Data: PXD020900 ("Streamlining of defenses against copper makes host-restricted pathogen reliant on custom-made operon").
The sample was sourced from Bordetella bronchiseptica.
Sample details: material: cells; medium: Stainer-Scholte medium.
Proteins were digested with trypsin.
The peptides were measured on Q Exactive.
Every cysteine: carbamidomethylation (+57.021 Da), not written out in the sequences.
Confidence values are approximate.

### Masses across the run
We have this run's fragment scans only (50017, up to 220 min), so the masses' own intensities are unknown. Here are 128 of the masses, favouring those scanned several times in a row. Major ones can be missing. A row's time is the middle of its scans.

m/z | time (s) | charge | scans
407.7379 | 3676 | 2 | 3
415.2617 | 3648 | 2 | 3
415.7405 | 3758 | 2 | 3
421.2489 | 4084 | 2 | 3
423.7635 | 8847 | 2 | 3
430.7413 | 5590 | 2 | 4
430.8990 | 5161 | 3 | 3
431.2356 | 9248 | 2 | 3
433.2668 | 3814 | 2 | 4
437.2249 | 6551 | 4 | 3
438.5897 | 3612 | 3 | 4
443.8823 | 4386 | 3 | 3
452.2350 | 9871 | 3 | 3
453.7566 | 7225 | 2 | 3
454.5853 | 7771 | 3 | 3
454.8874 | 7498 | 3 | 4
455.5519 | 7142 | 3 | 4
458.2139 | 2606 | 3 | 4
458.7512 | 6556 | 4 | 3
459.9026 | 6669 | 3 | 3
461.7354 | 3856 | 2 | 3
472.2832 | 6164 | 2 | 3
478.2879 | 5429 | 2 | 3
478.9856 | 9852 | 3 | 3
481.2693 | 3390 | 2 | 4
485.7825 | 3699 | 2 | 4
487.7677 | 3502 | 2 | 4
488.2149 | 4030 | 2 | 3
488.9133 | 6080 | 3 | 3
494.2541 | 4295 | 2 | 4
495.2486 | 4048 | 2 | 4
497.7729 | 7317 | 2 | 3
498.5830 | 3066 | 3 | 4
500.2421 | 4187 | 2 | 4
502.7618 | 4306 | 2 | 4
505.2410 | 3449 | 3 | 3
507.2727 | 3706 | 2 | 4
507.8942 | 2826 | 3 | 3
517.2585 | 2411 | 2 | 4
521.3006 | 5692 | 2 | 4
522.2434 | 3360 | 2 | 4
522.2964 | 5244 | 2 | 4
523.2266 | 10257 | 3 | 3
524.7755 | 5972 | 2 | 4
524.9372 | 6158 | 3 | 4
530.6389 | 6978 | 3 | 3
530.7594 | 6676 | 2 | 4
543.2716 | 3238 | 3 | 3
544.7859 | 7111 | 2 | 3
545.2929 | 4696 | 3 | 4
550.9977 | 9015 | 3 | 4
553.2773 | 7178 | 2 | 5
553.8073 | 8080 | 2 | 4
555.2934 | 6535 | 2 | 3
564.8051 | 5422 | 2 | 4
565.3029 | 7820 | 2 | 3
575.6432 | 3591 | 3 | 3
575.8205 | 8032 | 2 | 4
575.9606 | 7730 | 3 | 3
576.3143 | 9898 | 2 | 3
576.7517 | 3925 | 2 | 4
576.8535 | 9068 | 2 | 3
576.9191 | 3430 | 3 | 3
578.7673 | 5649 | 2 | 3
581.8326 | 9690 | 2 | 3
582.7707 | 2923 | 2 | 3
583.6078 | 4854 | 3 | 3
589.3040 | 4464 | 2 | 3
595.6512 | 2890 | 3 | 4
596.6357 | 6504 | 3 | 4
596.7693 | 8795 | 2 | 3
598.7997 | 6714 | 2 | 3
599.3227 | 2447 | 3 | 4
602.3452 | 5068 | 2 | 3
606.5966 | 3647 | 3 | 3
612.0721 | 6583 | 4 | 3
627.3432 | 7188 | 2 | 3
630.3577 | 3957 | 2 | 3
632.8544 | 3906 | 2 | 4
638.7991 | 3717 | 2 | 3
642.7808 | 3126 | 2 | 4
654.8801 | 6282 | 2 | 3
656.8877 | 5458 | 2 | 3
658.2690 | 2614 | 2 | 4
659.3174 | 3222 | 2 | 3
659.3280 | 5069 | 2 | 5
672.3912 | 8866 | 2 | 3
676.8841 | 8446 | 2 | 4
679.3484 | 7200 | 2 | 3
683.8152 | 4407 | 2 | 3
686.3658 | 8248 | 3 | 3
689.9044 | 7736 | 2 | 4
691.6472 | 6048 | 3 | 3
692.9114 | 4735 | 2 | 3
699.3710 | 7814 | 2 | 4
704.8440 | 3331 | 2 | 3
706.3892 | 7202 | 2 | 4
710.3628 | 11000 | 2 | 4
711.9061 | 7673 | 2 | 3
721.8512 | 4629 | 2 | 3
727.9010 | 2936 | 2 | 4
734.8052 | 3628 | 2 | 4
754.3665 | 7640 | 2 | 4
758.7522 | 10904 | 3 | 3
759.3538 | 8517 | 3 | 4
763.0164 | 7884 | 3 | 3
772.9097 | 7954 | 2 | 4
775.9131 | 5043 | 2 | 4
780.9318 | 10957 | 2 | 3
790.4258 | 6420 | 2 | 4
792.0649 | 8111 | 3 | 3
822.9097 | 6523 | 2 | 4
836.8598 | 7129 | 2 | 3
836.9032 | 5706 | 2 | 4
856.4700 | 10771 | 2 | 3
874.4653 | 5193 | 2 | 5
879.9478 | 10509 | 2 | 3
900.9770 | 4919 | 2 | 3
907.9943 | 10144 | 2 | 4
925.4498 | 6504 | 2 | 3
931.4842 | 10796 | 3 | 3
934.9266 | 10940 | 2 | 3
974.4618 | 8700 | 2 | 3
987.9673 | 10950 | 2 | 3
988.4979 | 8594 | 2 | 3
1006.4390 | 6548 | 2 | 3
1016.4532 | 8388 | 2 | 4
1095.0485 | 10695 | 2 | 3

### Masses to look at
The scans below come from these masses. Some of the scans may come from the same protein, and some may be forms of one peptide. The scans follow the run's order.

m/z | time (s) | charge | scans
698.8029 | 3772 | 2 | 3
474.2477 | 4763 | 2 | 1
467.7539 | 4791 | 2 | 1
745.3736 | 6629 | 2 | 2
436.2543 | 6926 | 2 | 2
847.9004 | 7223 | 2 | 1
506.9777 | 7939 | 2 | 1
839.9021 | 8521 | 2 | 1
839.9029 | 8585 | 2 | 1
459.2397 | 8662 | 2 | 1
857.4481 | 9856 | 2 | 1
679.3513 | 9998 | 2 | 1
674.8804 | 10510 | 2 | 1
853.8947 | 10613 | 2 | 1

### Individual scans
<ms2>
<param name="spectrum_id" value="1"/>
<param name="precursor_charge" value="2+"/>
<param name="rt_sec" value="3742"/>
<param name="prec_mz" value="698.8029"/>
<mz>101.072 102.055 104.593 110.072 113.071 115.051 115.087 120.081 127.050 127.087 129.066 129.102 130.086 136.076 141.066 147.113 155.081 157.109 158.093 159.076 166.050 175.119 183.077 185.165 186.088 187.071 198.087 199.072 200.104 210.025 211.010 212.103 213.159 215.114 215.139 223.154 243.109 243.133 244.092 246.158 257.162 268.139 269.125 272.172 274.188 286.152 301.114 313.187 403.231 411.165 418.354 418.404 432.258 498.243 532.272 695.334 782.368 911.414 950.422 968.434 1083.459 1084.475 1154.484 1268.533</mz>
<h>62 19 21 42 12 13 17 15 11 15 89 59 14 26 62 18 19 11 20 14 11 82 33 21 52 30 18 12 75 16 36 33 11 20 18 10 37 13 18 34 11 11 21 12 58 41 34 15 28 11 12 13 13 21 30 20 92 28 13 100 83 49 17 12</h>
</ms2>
What it could be:
1. GAGGADGESYEEVR (confidence 99%)
Protein: Probable transcriptional regulatory protein BB1871 (BB1871, Q7WL78)
Fragment annotation: 101.072: a2 | 102.055: immonium E | 115.051: GG internal | 129.066: b2 | 136.076: immonium Y | 157.109: y1-H2O | 158.093: a3 | 159.076: AD-CO internal | 175.119: y1 | 186.088: b3 | 187.071: AD internal | 215.114: a4 | 243.109: b4 | 244.092: GAD internal | 257.162: y2-NH3 | 274.188: y2 | 301.114: GGAD internal | 403.231: y3 | 411.165: b6-H2O | 532.272: y4 | 695.334: y5 | 782.368: y6 | 911.414: y7 | 950.422: y8-H2O | 968.434: y8 | 1083.459: y9 | 1154.484: y10 | 1268.533: y12

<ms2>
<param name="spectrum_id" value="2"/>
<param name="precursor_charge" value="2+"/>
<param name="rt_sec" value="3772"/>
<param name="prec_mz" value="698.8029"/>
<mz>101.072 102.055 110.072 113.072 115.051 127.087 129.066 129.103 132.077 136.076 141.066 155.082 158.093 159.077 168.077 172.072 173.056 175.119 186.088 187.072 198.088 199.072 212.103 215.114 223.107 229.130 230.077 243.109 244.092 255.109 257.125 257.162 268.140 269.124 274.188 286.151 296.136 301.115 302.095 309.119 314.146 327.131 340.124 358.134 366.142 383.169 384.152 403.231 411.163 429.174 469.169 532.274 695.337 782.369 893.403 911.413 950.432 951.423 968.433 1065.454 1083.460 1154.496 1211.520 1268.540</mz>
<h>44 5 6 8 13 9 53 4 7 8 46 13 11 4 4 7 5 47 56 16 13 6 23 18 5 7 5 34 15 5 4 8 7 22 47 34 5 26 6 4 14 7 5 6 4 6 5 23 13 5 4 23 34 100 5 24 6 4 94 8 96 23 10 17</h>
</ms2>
Same precursor as scan 1. The peaks in common include scan 1's y4, y5, y6, y7, y8, y9, y10 and y12.
What it could be:
1. GAGGADGESYEEVR (confidence 99%)
Protein: Probable transcriptional regulatory protein BB1871 (BB1871, Q7WL78)
Fragment annotation: 101.072: a2 | 102.055: immonium E | 115.051: GG internal | 129.066: b2 | 136.076: immonium Y | 158.093: a3 | 159.077: AD-CO internal | 168.077: b3-H2O | 173.056: DG internal | 175.119: y1 | 186.088: b3 | 187.072: AD internal | 215.114: a4 | 243.109: b4 | 244.092: GAD internal | 257.125: AGGA internal | 257.162: y2-NH3 | 274.188: y2 | 286.151: a5 | 296.136: b5-H2O | 301.115: GGAD internal | 314.146: b5 | 403.231: y3 | 411.163: b6-H2O | 429.174: b6 | 532.274: y4 | 695.337: y5 | 782.369: y6 | 893.403: y7-H2O | 911.413: y7 | 950.432: y8-H2O | 968.433: y8 | 1065.454: y9-H2O | 1083.460: y9 | 1154.496: y10 | 1211.520: y11 | 1268.540: y12

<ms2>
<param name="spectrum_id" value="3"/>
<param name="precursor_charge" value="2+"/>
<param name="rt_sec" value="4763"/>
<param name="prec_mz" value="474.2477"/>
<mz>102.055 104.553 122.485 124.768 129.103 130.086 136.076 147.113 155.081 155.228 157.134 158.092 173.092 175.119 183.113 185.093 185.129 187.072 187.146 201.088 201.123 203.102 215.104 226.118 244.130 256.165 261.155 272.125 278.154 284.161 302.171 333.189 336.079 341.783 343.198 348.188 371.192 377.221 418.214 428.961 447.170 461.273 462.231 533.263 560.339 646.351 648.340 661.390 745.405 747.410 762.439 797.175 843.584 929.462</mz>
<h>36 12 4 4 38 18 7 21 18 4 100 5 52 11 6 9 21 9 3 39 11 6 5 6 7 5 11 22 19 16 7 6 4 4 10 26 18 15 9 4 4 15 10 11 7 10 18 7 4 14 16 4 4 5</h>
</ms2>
What it could be:
1. AEVDGVVMK (confidence 90%)
Protein: Probable transcriptional regulatory protein BB1871 (BB1871, Q7WL78)
Fragment annotation: 102.055: immonium E | 129.103: y1-H2O | 130.086: y1-NH3 | 147.113: y1 | 173.092: a2 | 201.088: b2 | 256.165: GVV internal | 272.125: VDG internal | 278.154: y2 | 371.192: VDGV internal | 377.221: y3 | 648.340: y6 | 747.410: y7

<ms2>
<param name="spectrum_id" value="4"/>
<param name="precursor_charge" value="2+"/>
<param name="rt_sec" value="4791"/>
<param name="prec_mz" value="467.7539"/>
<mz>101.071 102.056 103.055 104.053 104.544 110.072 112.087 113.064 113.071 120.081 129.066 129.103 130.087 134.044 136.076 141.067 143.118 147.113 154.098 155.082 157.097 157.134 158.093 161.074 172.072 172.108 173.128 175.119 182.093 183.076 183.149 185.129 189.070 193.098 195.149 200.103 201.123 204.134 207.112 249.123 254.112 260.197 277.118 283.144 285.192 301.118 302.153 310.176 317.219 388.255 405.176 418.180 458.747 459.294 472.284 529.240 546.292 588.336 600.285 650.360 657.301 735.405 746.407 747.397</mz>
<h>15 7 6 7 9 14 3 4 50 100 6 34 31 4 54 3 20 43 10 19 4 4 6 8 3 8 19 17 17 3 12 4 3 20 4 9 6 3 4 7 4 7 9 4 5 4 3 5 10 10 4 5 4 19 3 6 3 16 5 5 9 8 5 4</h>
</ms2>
What it could be:
1. QAFEAAGLK (confidence 99%)
Protein: Probable transcriptional regulatory protein BB1871 (BB1871, Q7WL78)
Fragment annotation: 101.071: a1 | 102.056: immonium E | 120.081: immonium F | 129.066: AG internal | 129.103: y1-H2O | 130.087: y1-NH3 | 147.113: y1 | 172.108: a2 | 182.093: b2-H2O | 183.076: b2-NH3 | 200.103: b2 | 249.123: FE-CO internal | 260.197: y2 | 277.118: FE internal | 317.219: y3 | 388.255: y4 | 458.747: parent-H2O++ | 459.294: y5 | 529.240: b5-H2O | 588.336: y6 | 657.301: b7-H2O | 735.405: y7

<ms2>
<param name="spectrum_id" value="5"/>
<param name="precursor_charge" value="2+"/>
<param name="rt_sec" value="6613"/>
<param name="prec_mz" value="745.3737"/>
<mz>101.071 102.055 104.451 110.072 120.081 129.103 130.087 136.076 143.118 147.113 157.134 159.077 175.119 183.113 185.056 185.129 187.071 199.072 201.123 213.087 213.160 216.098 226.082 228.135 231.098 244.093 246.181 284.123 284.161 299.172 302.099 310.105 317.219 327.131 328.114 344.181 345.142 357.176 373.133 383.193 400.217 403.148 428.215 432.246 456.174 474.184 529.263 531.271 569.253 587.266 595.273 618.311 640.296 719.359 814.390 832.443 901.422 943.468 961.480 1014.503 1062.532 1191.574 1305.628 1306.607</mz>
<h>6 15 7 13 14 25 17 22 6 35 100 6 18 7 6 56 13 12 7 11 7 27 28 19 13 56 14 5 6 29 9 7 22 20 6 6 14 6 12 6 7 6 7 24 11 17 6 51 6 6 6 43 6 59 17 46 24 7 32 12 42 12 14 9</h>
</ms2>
What it could be:
1. ALNETELTGEDAVK (confidence 99%)
Protein: Probable transcriptional regulatory protein BB1871 (BB1871, Q7WL78)
Fragment annotation: 102.055: immonium E | 129.103: y1-H2O | 130.087: y1-NH3 | 147.113: y1 | 157.134: a2 | 159.077: TG internal | 185.129: b2 | 187.071: GE internal | 213.087: ET-H2O internal | 216.098: NE-CO internal | 226.082: NE-H2O internal | 228.135: LN internal | 231.098: ET internal | 244.093: NE internal | 246.181: y2 | 299.172: b3 | 302.099: GED internal | 317.219: y3 | 327.131: NET-H2O internal | 344.181: TEL internal | 345.142: NET internal | 357.176: LNE internal | 373.133: GEDA internal | 400.217: a4 | 403.148: TGED internal | 428.215: b4 | 432.246: y4 | 474.184: NETE internal | 529.263: b5 | 618.311: y6 | 640.296: b6-H2O | 719.359: y7 | 832.443: y8 | 943.468: y9-H2O | 961.480: y9 | 1062.532: y10 | 1191.574: y11 | 1305.628: y12
Probable co-eluting peptide: YGEGAISPADPCVR, 2+, precursor 746.35. Ions: 175.119: y1 | 531.271: y4 | 814.390: y7 | 901.422: y8 | 1014.503: y9

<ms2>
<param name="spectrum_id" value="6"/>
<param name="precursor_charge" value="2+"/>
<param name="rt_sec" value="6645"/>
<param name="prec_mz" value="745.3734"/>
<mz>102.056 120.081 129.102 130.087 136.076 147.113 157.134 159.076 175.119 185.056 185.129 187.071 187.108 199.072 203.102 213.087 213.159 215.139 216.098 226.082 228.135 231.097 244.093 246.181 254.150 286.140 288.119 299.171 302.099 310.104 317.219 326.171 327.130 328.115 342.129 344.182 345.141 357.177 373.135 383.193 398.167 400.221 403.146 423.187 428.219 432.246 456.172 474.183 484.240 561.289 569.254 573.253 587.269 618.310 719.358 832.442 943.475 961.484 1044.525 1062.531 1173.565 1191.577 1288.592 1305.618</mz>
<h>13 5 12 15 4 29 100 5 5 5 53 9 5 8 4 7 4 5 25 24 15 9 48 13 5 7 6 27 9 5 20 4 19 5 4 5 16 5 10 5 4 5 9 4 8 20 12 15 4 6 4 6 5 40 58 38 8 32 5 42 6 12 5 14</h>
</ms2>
The same precursor as scan 5. Shared peaks include that scan's y4, y6, y7, y8, y9, y10, y11 and y12.
What it could be:
1. ALNETELTGEDAVK (confidence 99%)
Protein: Probable transcriptional regulatory protein BB1871 (BB1871, Q7WL78)
Fragment annotation: 102.056: immonium E | 129.102: y1-H2O | 130.087: y1-NH3 | 147.113: y1 | 157.134: a2 | 159.076: TG internal | 185.129: b2 | 187.071: GE internal | 203.102: ET-CO internal | 213.087: ET-H2O internal | 215.139: LT internal | 216.098: NE-CO internal | 226.082: NE-H2O internal | 228.135: LN internal | 231.097: ET internal | 244.093: NE internal | 246.181: y2 | 286.140: DAV internal | 288.119: TGE internal | 299.171: b3 | 302.099: GED internal | 317.219: y3 | 326.171: TEL-H2O internal | 327.130: NET-H2O internal | 344.182: TEL internal | 345.141: NET internal | 357.177: LNE internal | 373.135: GEDA internal | 400.221: a4 | 403.146: TGED internal | 428.219: b4 | 432.246: y4 | 474.183: NETE internal | 561.289: y5 | 618.310: y6 | 719.358: y7 | 832.442: y8 | 943.475: y9-H2O | 961.484: y9 | 1044.525: y10-H2O | 1062.531: y10 | 1173.565: y11-H2O | 1191.577: y11 | 1288.592: y12-NH3 | 1305.618: y12

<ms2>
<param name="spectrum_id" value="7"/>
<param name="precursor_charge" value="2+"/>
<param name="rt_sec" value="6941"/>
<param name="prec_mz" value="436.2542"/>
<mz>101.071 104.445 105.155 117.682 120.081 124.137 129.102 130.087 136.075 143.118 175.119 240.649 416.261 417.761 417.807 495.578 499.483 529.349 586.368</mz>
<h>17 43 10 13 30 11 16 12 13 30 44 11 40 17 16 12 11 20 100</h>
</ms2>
What it could be:
1. DGLGIIQR (confidence 99%)
Protein: Glycerol kinase (glpK, Q7WF38)
Fragment annotation: 101.071: immonium Q | 175.119: y1 | 416.261: y3 | 529.349: y4 | 586.368: y5

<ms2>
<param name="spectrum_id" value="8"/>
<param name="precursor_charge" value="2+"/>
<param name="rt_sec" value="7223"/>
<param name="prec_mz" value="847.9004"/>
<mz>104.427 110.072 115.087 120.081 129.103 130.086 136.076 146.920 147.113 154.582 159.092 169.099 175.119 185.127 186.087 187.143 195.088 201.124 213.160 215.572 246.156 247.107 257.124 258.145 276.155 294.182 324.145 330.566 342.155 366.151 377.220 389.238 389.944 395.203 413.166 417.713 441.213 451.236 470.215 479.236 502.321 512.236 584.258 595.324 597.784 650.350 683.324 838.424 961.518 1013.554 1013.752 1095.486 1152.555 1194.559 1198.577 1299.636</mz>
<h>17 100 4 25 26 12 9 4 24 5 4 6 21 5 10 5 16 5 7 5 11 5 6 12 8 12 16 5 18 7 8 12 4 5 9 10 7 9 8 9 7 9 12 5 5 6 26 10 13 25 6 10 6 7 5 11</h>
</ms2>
What it could be:
1. HGGNLGQEGSVAFM[Oxidation]FK (confidence 90%)
Protein: Probable transcriptional regulatory protein BB1871 (BB1871, Q7WL78)
Fragment annotation: 110.072: immonium H | 120.081: immonium F | 129.103: y1-H2O | 130.086: y1-NH3 | 147.113: y1 | 195.088: b2 | 258.145: SVA internal | 294.182: y2 | 366.151: b4 | 377.220: y3-CH4SO | 441.213: y3 | 479.236: b5 | 595.324: y5-CH4SO
Probable co-eluting peptide: GFHQNVPAEDVIIEK, 2+, precursor 848.44. Ions: 276.155: y2 | 342.155: b3 | 389.238: y3 | 470.215: b4 | 502.321: y4 | 584.258: b5 | 683.324: b6 | 1013.554: y9 | 1095.486: b10 | 1194.559: b11

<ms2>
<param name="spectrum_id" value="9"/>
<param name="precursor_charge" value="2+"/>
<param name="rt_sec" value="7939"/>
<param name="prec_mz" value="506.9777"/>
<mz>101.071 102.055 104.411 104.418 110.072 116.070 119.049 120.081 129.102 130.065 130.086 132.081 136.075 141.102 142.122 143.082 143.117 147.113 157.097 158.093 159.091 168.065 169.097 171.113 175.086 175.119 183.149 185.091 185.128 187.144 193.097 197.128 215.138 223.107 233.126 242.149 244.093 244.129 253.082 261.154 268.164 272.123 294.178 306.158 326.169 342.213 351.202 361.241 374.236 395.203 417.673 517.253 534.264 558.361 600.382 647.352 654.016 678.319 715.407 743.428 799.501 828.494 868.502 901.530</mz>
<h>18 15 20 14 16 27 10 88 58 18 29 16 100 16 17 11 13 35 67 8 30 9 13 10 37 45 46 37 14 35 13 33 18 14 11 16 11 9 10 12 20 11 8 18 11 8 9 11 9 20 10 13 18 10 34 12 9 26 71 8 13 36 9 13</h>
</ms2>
What it could be: none found

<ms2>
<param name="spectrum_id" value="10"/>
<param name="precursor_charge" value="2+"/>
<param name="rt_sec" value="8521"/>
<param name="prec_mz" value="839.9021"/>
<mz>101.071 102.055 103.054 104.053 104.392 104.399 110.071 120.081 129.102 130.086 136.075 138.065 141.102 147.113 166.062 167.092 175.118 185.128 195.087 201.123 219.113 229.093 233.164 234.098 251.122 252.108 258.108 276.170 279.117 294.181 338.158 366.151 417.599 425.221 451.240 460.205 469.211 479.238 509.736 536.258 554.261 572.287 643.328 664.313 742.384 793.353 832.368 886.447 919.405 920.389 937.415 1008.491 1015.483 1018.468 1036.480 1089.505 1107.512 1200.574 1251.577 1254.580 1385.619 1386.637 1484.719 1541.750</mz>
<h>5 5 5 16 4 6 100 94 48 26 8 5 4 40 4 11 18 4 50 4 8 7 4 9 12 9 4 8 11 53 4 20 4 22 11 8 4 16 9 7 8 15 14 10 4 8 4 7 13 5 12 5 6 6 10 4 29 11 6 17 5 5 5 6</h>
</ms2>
Against scan 8, the neutral mass is about 16.00 Da lighter. Shared peaks include scan 8's b2, b4, b5, y1 and y2. Moved by the same mass: that scan's y3 to 425.221.
What it could be:
1. HGGNLGQEGSVAFMFK (confidence 99%)
Protein: Probable transcriptional regulatory protein BB1871 (BB1871, Q7WL78)
Fragment annotation: 101.071: immonium Q | 102.055: immonium E | 104.053: immonium M | 110.071: immonium H | 120.081: immonium F | 129.102: y1-H2O | 130.086: y1-NH3 | 147.113: y1 | 167.092: a2 | 195.087: b2 | 219.113: AF internal | 229.093: GGN internal | 234.098: b3-H2O | 251.122: FM-CO internal | 252.108: b3 | 258.108: QE internal | 276.170: y2-H2O | 279.117: FM internal | 294.181: y2 | 338.158: a4 | 366.151: b4 | 425.221: y3 | 451.240: a5 | 460.205: b10-H2O++ | 469.211: b10++ | 479.238: b5 | 509.736: b11-H2O++ | 536.258: b6 | 554.261: b12++ | 572.287: y4 | 643.328: y5 | 664.313: b7 | 742.384: y6 | 793.353: b8 | 832.368: b9-H2O | 886.447: y8 | 919.405: b10-H2O | 920.389: b10-NH3 | 937.415: b10 | 1015.483: y9 | 1018.468: b11-H2O | 1036.480: b11 | 1089.505: b12-H2O | 1107.512: b12 | 1200.574: y11 | 1254.580: b13 | 1385.619: b14 | 1484.719: y14 | 1541.750: y15

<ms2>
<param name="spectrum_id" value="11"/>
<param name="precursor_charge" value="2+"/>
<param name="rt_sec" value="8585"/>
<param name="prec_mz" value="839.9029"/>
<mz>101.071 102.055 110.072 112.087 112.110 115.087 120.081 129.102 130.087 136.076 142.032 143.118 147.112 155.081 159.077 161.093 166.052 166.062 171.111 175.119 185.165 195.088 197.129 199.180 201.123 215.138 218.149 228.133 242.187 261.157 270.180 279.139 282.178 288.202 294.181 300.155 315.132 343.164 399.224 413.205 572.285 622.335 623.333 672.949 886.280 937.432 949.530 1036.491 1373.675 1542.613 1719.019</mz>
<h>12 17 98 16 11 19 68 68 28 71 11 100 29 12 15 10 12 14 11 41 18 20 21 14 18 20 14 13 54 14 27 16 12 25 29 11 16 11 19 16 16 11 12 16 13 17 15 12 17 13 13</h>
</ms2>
The same precursor as scan 10. Recurring here: scan 10's b2, b11, y1, y2 and y4.
What it could be:
1. HGGNLGQEGSVAFMFK (confidence 90%)
Protein: Probable transcriptional regulatory protein BB1871 (BB1871, Q7WL78)
Fragment annotation: 101.071: immonium Q | 102.055: immonium E | 110.072: immonium H | 120.081: immonium F | 129.102: y1-H2O | 130.087: y1-NH3 | 147.112: y1 | 195.088: b2 | 294.181: y2 | 315.132: GQE internal | 572.285: y4 | 1036.491: b11

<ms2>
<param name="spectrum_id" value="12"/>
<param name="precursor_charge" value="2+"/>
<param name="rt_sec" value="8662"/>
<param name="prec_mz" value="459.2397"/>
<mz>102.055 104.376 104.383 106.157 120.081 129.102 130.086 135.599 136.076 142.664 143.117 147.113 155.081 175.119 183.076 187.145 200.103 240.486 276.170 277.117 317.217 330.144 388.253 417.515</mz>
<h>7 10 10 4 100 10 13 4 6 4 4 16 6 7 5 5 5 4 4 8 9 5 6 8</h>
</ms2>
Relative to scan 4, this peptide measures about 17.03 Da lighter. Shared peaks include that scan's y1, y3 and y4. Moved by the same mass: that scan's b2 to 183.076.
What it could be:
1. [Gln->pyro-Glu]-QAFEAAGLK (confidence 99%)
Protein: Probable transcriptional regulatory protein BB1871 (BB1871, Q7WL78)
Fragment annotation: 102.055: immonium E | 120.081: immonium F | 129.102: y1-H2O | 130.086: y1-NH3 | 147.113: y1 | 155.081: a2 | 183.076: b2 | 200.103: AAG internal | 277.117: FE internal | 317.217: y3 | 330.144: b3 | 388.253: y4

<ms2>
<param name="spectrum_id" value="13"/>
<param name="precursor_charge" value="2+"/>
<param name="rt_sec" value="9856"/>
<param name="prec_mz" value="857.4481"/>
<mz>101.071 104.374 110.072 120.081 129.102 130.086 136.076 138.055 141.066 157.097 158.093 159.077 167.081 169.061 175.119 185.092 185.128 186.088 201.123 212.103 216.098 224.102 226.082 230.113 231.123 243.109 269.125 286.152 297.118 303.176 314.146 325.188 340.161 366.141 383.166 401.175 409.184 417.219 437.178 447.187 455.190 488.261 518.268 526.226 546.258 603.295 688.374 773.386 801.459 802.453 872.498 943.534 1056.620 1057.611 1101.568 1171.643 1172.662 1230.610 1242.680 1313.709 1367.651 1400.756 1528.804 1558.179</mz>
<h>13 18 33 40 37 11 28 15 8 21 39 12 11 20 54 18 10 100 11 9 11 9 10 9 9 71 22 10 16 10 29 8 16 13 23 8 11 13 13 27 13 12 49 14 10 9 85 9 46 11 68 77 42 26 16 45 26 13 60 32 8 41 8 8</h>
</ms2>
What it could be:
1. NAGASAADLAALGITNQR (confidence 99%)
Protein: Glycerol kinase (glpK, Q7WF38)
Fragment annotation: 101.071: immonium Q | 141.066: AS-H2O internal | 158.093: a2 | 159.077: AS internal | 169.061: b2-NH3 | 175.119: y1 | 185.128: LA internal | 186.088: b2 | 212.103: ASA-H2O internal | 216.098: TN internal | 226.082: b3-NH3 | 230.113: ASA internal | 243.109: b3 | 286.152: y2-NH3 | 297.118: b4-NH3 | 303.176: y2 | 314.146: b4 | 383.166: b5-H2O | 401.175: b5 | 417.219: y3 | 455.190: b6-NH3 | 518.268: y4 | 526.226: b7-NH3 | 688.374: y6 | 801.459: y7 | 872.498: y8 | 943.534: y9 | 1056.620: y10 | 1171.643: y11 | 1242.680: y12 | 1313.709: y13 | 1400.756: y14 | 1528.804: y16
Probable co-eluting peptide: PSFDVVSEVDKHELTNAVDQANR, 3+, precursor 857.42. Ions: 185.092: b2 | 447.187: b4 | 488.261: y4 | 546.258: b5 | 773.386: y7 | 1101.568: y10 | 1230.610: y11

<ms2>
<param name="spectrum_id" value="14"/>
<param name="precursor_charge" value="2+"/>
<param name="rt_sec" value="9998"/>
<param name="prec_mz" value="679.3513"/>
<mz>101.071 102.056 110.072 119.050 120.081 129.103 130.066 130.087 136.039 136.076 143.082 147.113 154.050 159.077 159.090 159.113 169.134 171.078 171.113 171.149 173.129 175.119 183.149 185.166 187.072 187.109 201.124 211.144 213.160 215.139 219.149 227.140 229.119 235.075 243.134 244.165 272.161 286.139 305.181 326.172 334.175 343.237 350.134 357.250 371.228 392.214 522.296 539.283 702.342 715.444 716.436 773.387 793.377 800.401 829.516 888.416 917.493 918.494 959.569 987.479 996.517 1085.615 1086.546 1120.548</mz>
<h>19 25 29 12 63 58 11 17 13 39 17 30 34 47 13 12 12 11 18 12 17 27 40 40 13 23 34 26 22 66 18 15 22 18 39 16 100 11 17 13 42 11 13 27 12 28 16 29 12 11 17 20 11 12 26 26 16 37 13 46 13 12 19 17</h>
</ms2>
What it could be:
1. TGLVVDAYFSGTK (confidence 99%)
Protein: Glycerol kinase (glpK, Q7WF38)
Fragment annotation: 120.081: immonium F | 129.103: y1-H2O | 130.087: y1-NH3 | 136.076: immonium Y | 147.113: y1 | 159.077: b2 | 244.165: a3 | 272.161: b3 | 286.139: VDA internal | 305.181: y3 | 343.237: a4 | 350.134: DAY internal | 371.228: b4 | 392.214: y4 | 539.283: y5 | 702.342: y6 | 773.387: y7 | 888.416: y8 | 987.479: y9 | 1086.546: y10

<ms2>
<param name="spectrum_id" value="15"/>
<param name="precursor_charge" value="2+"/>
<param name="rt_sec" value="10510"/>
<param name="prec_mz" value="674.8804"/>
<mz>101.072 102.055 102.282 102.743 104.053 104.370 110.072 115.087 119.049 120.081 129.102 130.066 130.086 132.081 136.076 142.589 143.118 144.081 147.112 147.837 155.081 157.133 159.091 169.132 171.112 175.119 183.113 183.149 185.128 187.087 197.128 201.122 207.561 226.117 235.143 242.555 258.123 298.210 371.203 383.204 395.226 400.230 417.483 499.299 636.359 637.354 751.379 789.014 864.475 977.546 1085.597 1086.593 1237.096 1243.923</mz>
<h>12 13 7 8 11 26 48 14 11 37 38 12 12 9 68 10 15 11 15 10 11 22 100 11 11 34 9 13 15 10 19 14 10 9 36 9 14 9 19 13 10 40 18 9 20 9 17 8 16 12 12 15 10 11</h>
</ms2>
What it could be:
1. LAWLLDHVPGAR with an M+1 precursor (confidence 99%)
Protein: Glycerol kinase (glpK, Q7WF38)
Fragment annotation: 110.072: immonium H | 157.133: a2 | 159.091: immonium W | 175.119: y1 | 185.128: b2 | 226.117: PGA internal | 371.203: b3 | 383.204: y4-NH3 | 400.230: y4 | 499.299: y5 | 636.359: y6 | 751.379: y7 | 864.475: y8 | 977.546: y9

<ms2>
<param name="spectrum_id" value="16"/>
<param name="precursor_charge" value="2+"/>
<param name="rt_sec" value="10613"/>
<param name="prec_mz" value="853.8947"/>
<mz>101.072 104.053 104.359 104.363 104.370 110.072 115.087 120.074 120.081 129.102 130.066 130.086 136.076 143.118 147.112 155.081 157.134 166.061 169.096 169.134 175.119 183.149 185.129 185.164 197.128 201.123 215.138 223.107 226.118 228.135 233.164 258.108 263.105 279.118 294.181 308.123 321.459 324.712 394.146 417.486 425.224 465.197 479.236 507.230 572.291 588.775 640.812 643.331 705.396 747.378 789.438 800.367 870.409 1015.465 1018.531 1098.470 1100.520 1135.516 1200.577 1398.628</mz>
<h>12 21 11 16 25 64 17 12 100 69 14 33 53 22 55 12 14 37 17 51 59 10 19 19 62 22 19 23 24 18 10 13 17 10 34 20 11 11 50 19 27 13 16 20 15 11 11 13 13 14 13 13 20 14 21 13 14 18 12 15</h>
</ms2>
Against scan 11, the neutral mass is about 27.98 Da heavier. Shared peaks include scan 11's y1, y2 and y4.
What it could be:
1. [Formyl]-HGGNLGQEGSVAFMFK (confidence 90%)
Protein: Probable transcriptional regulatory protein BB1871 (BB1871, Q7WL78)
Fragment annotation: 101.072: immonium Q | 104.053: immonium M | 110.072: immonium H | 120.081: immonium F | 129.102: y1-H2O | 130.086: y1-NH3 | 147.112: y1 | 166.061: b1 | 294.181: y2 | 394.146: b4 | 425.224: y3 | 479.236: a5 | 507.230: b5 | 572.291: y4 | 643.331: y5 | 1135.516: b12 | 1200.577: y11

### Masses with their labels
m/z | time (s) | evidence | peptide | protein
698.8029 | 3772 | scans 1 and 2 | GAGGADGESYEEVR | BB1871
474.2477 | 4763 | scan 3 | AEVDGVVMK | BB1871
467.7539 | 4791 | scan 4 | QAFEAAGLK | BB1871
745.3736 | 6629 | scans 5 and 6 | ALNETELTGEDAVK | BB1871
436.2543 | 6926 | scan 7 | DGLGIIQR | glpK
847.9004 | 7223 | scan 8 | HGGNLGQEGSVAFM[Oxidation]FK | BB1871
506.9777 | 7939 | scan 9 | no label | -
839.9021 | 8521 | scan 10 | HGGNLGQEGSVAFMFK | BB1871
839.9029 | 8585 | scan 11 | HGGNLGQEGSVAFMFK | BB1871
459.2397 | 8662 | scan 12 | [Gln->pyro-Glu]-QAFEAAGLK | BB1871
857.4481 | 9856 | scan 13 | NAGASAADLAALGITNQR | glpK
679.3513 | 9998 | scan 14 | TGLVVDAYFSGTK | glpK
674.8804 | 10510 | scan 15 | LAWLLDHVPGAR with an M+1 precursor | glpK
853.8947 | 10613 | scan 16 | [Formyl]-HGGNLGQEGSVAFMFK | BB1871

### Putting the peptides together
- Scans 1, 2, 3, 4, 5, 6, 8, 10, 11, 12 and 16: 5 peptides of Probable transcriptional regulatory protein BB1871 (BB1871, Q7WL78). These scans cover residues 73-86, 120-135 and 185-216 of its 243 residues.
- Scans 7, 13, 14 and 15: 4 peptides of Glycerol kinase (glpK, Q7WF38). These scans cover residues 67-84, 129-153 and 322-329 of its 508 residues.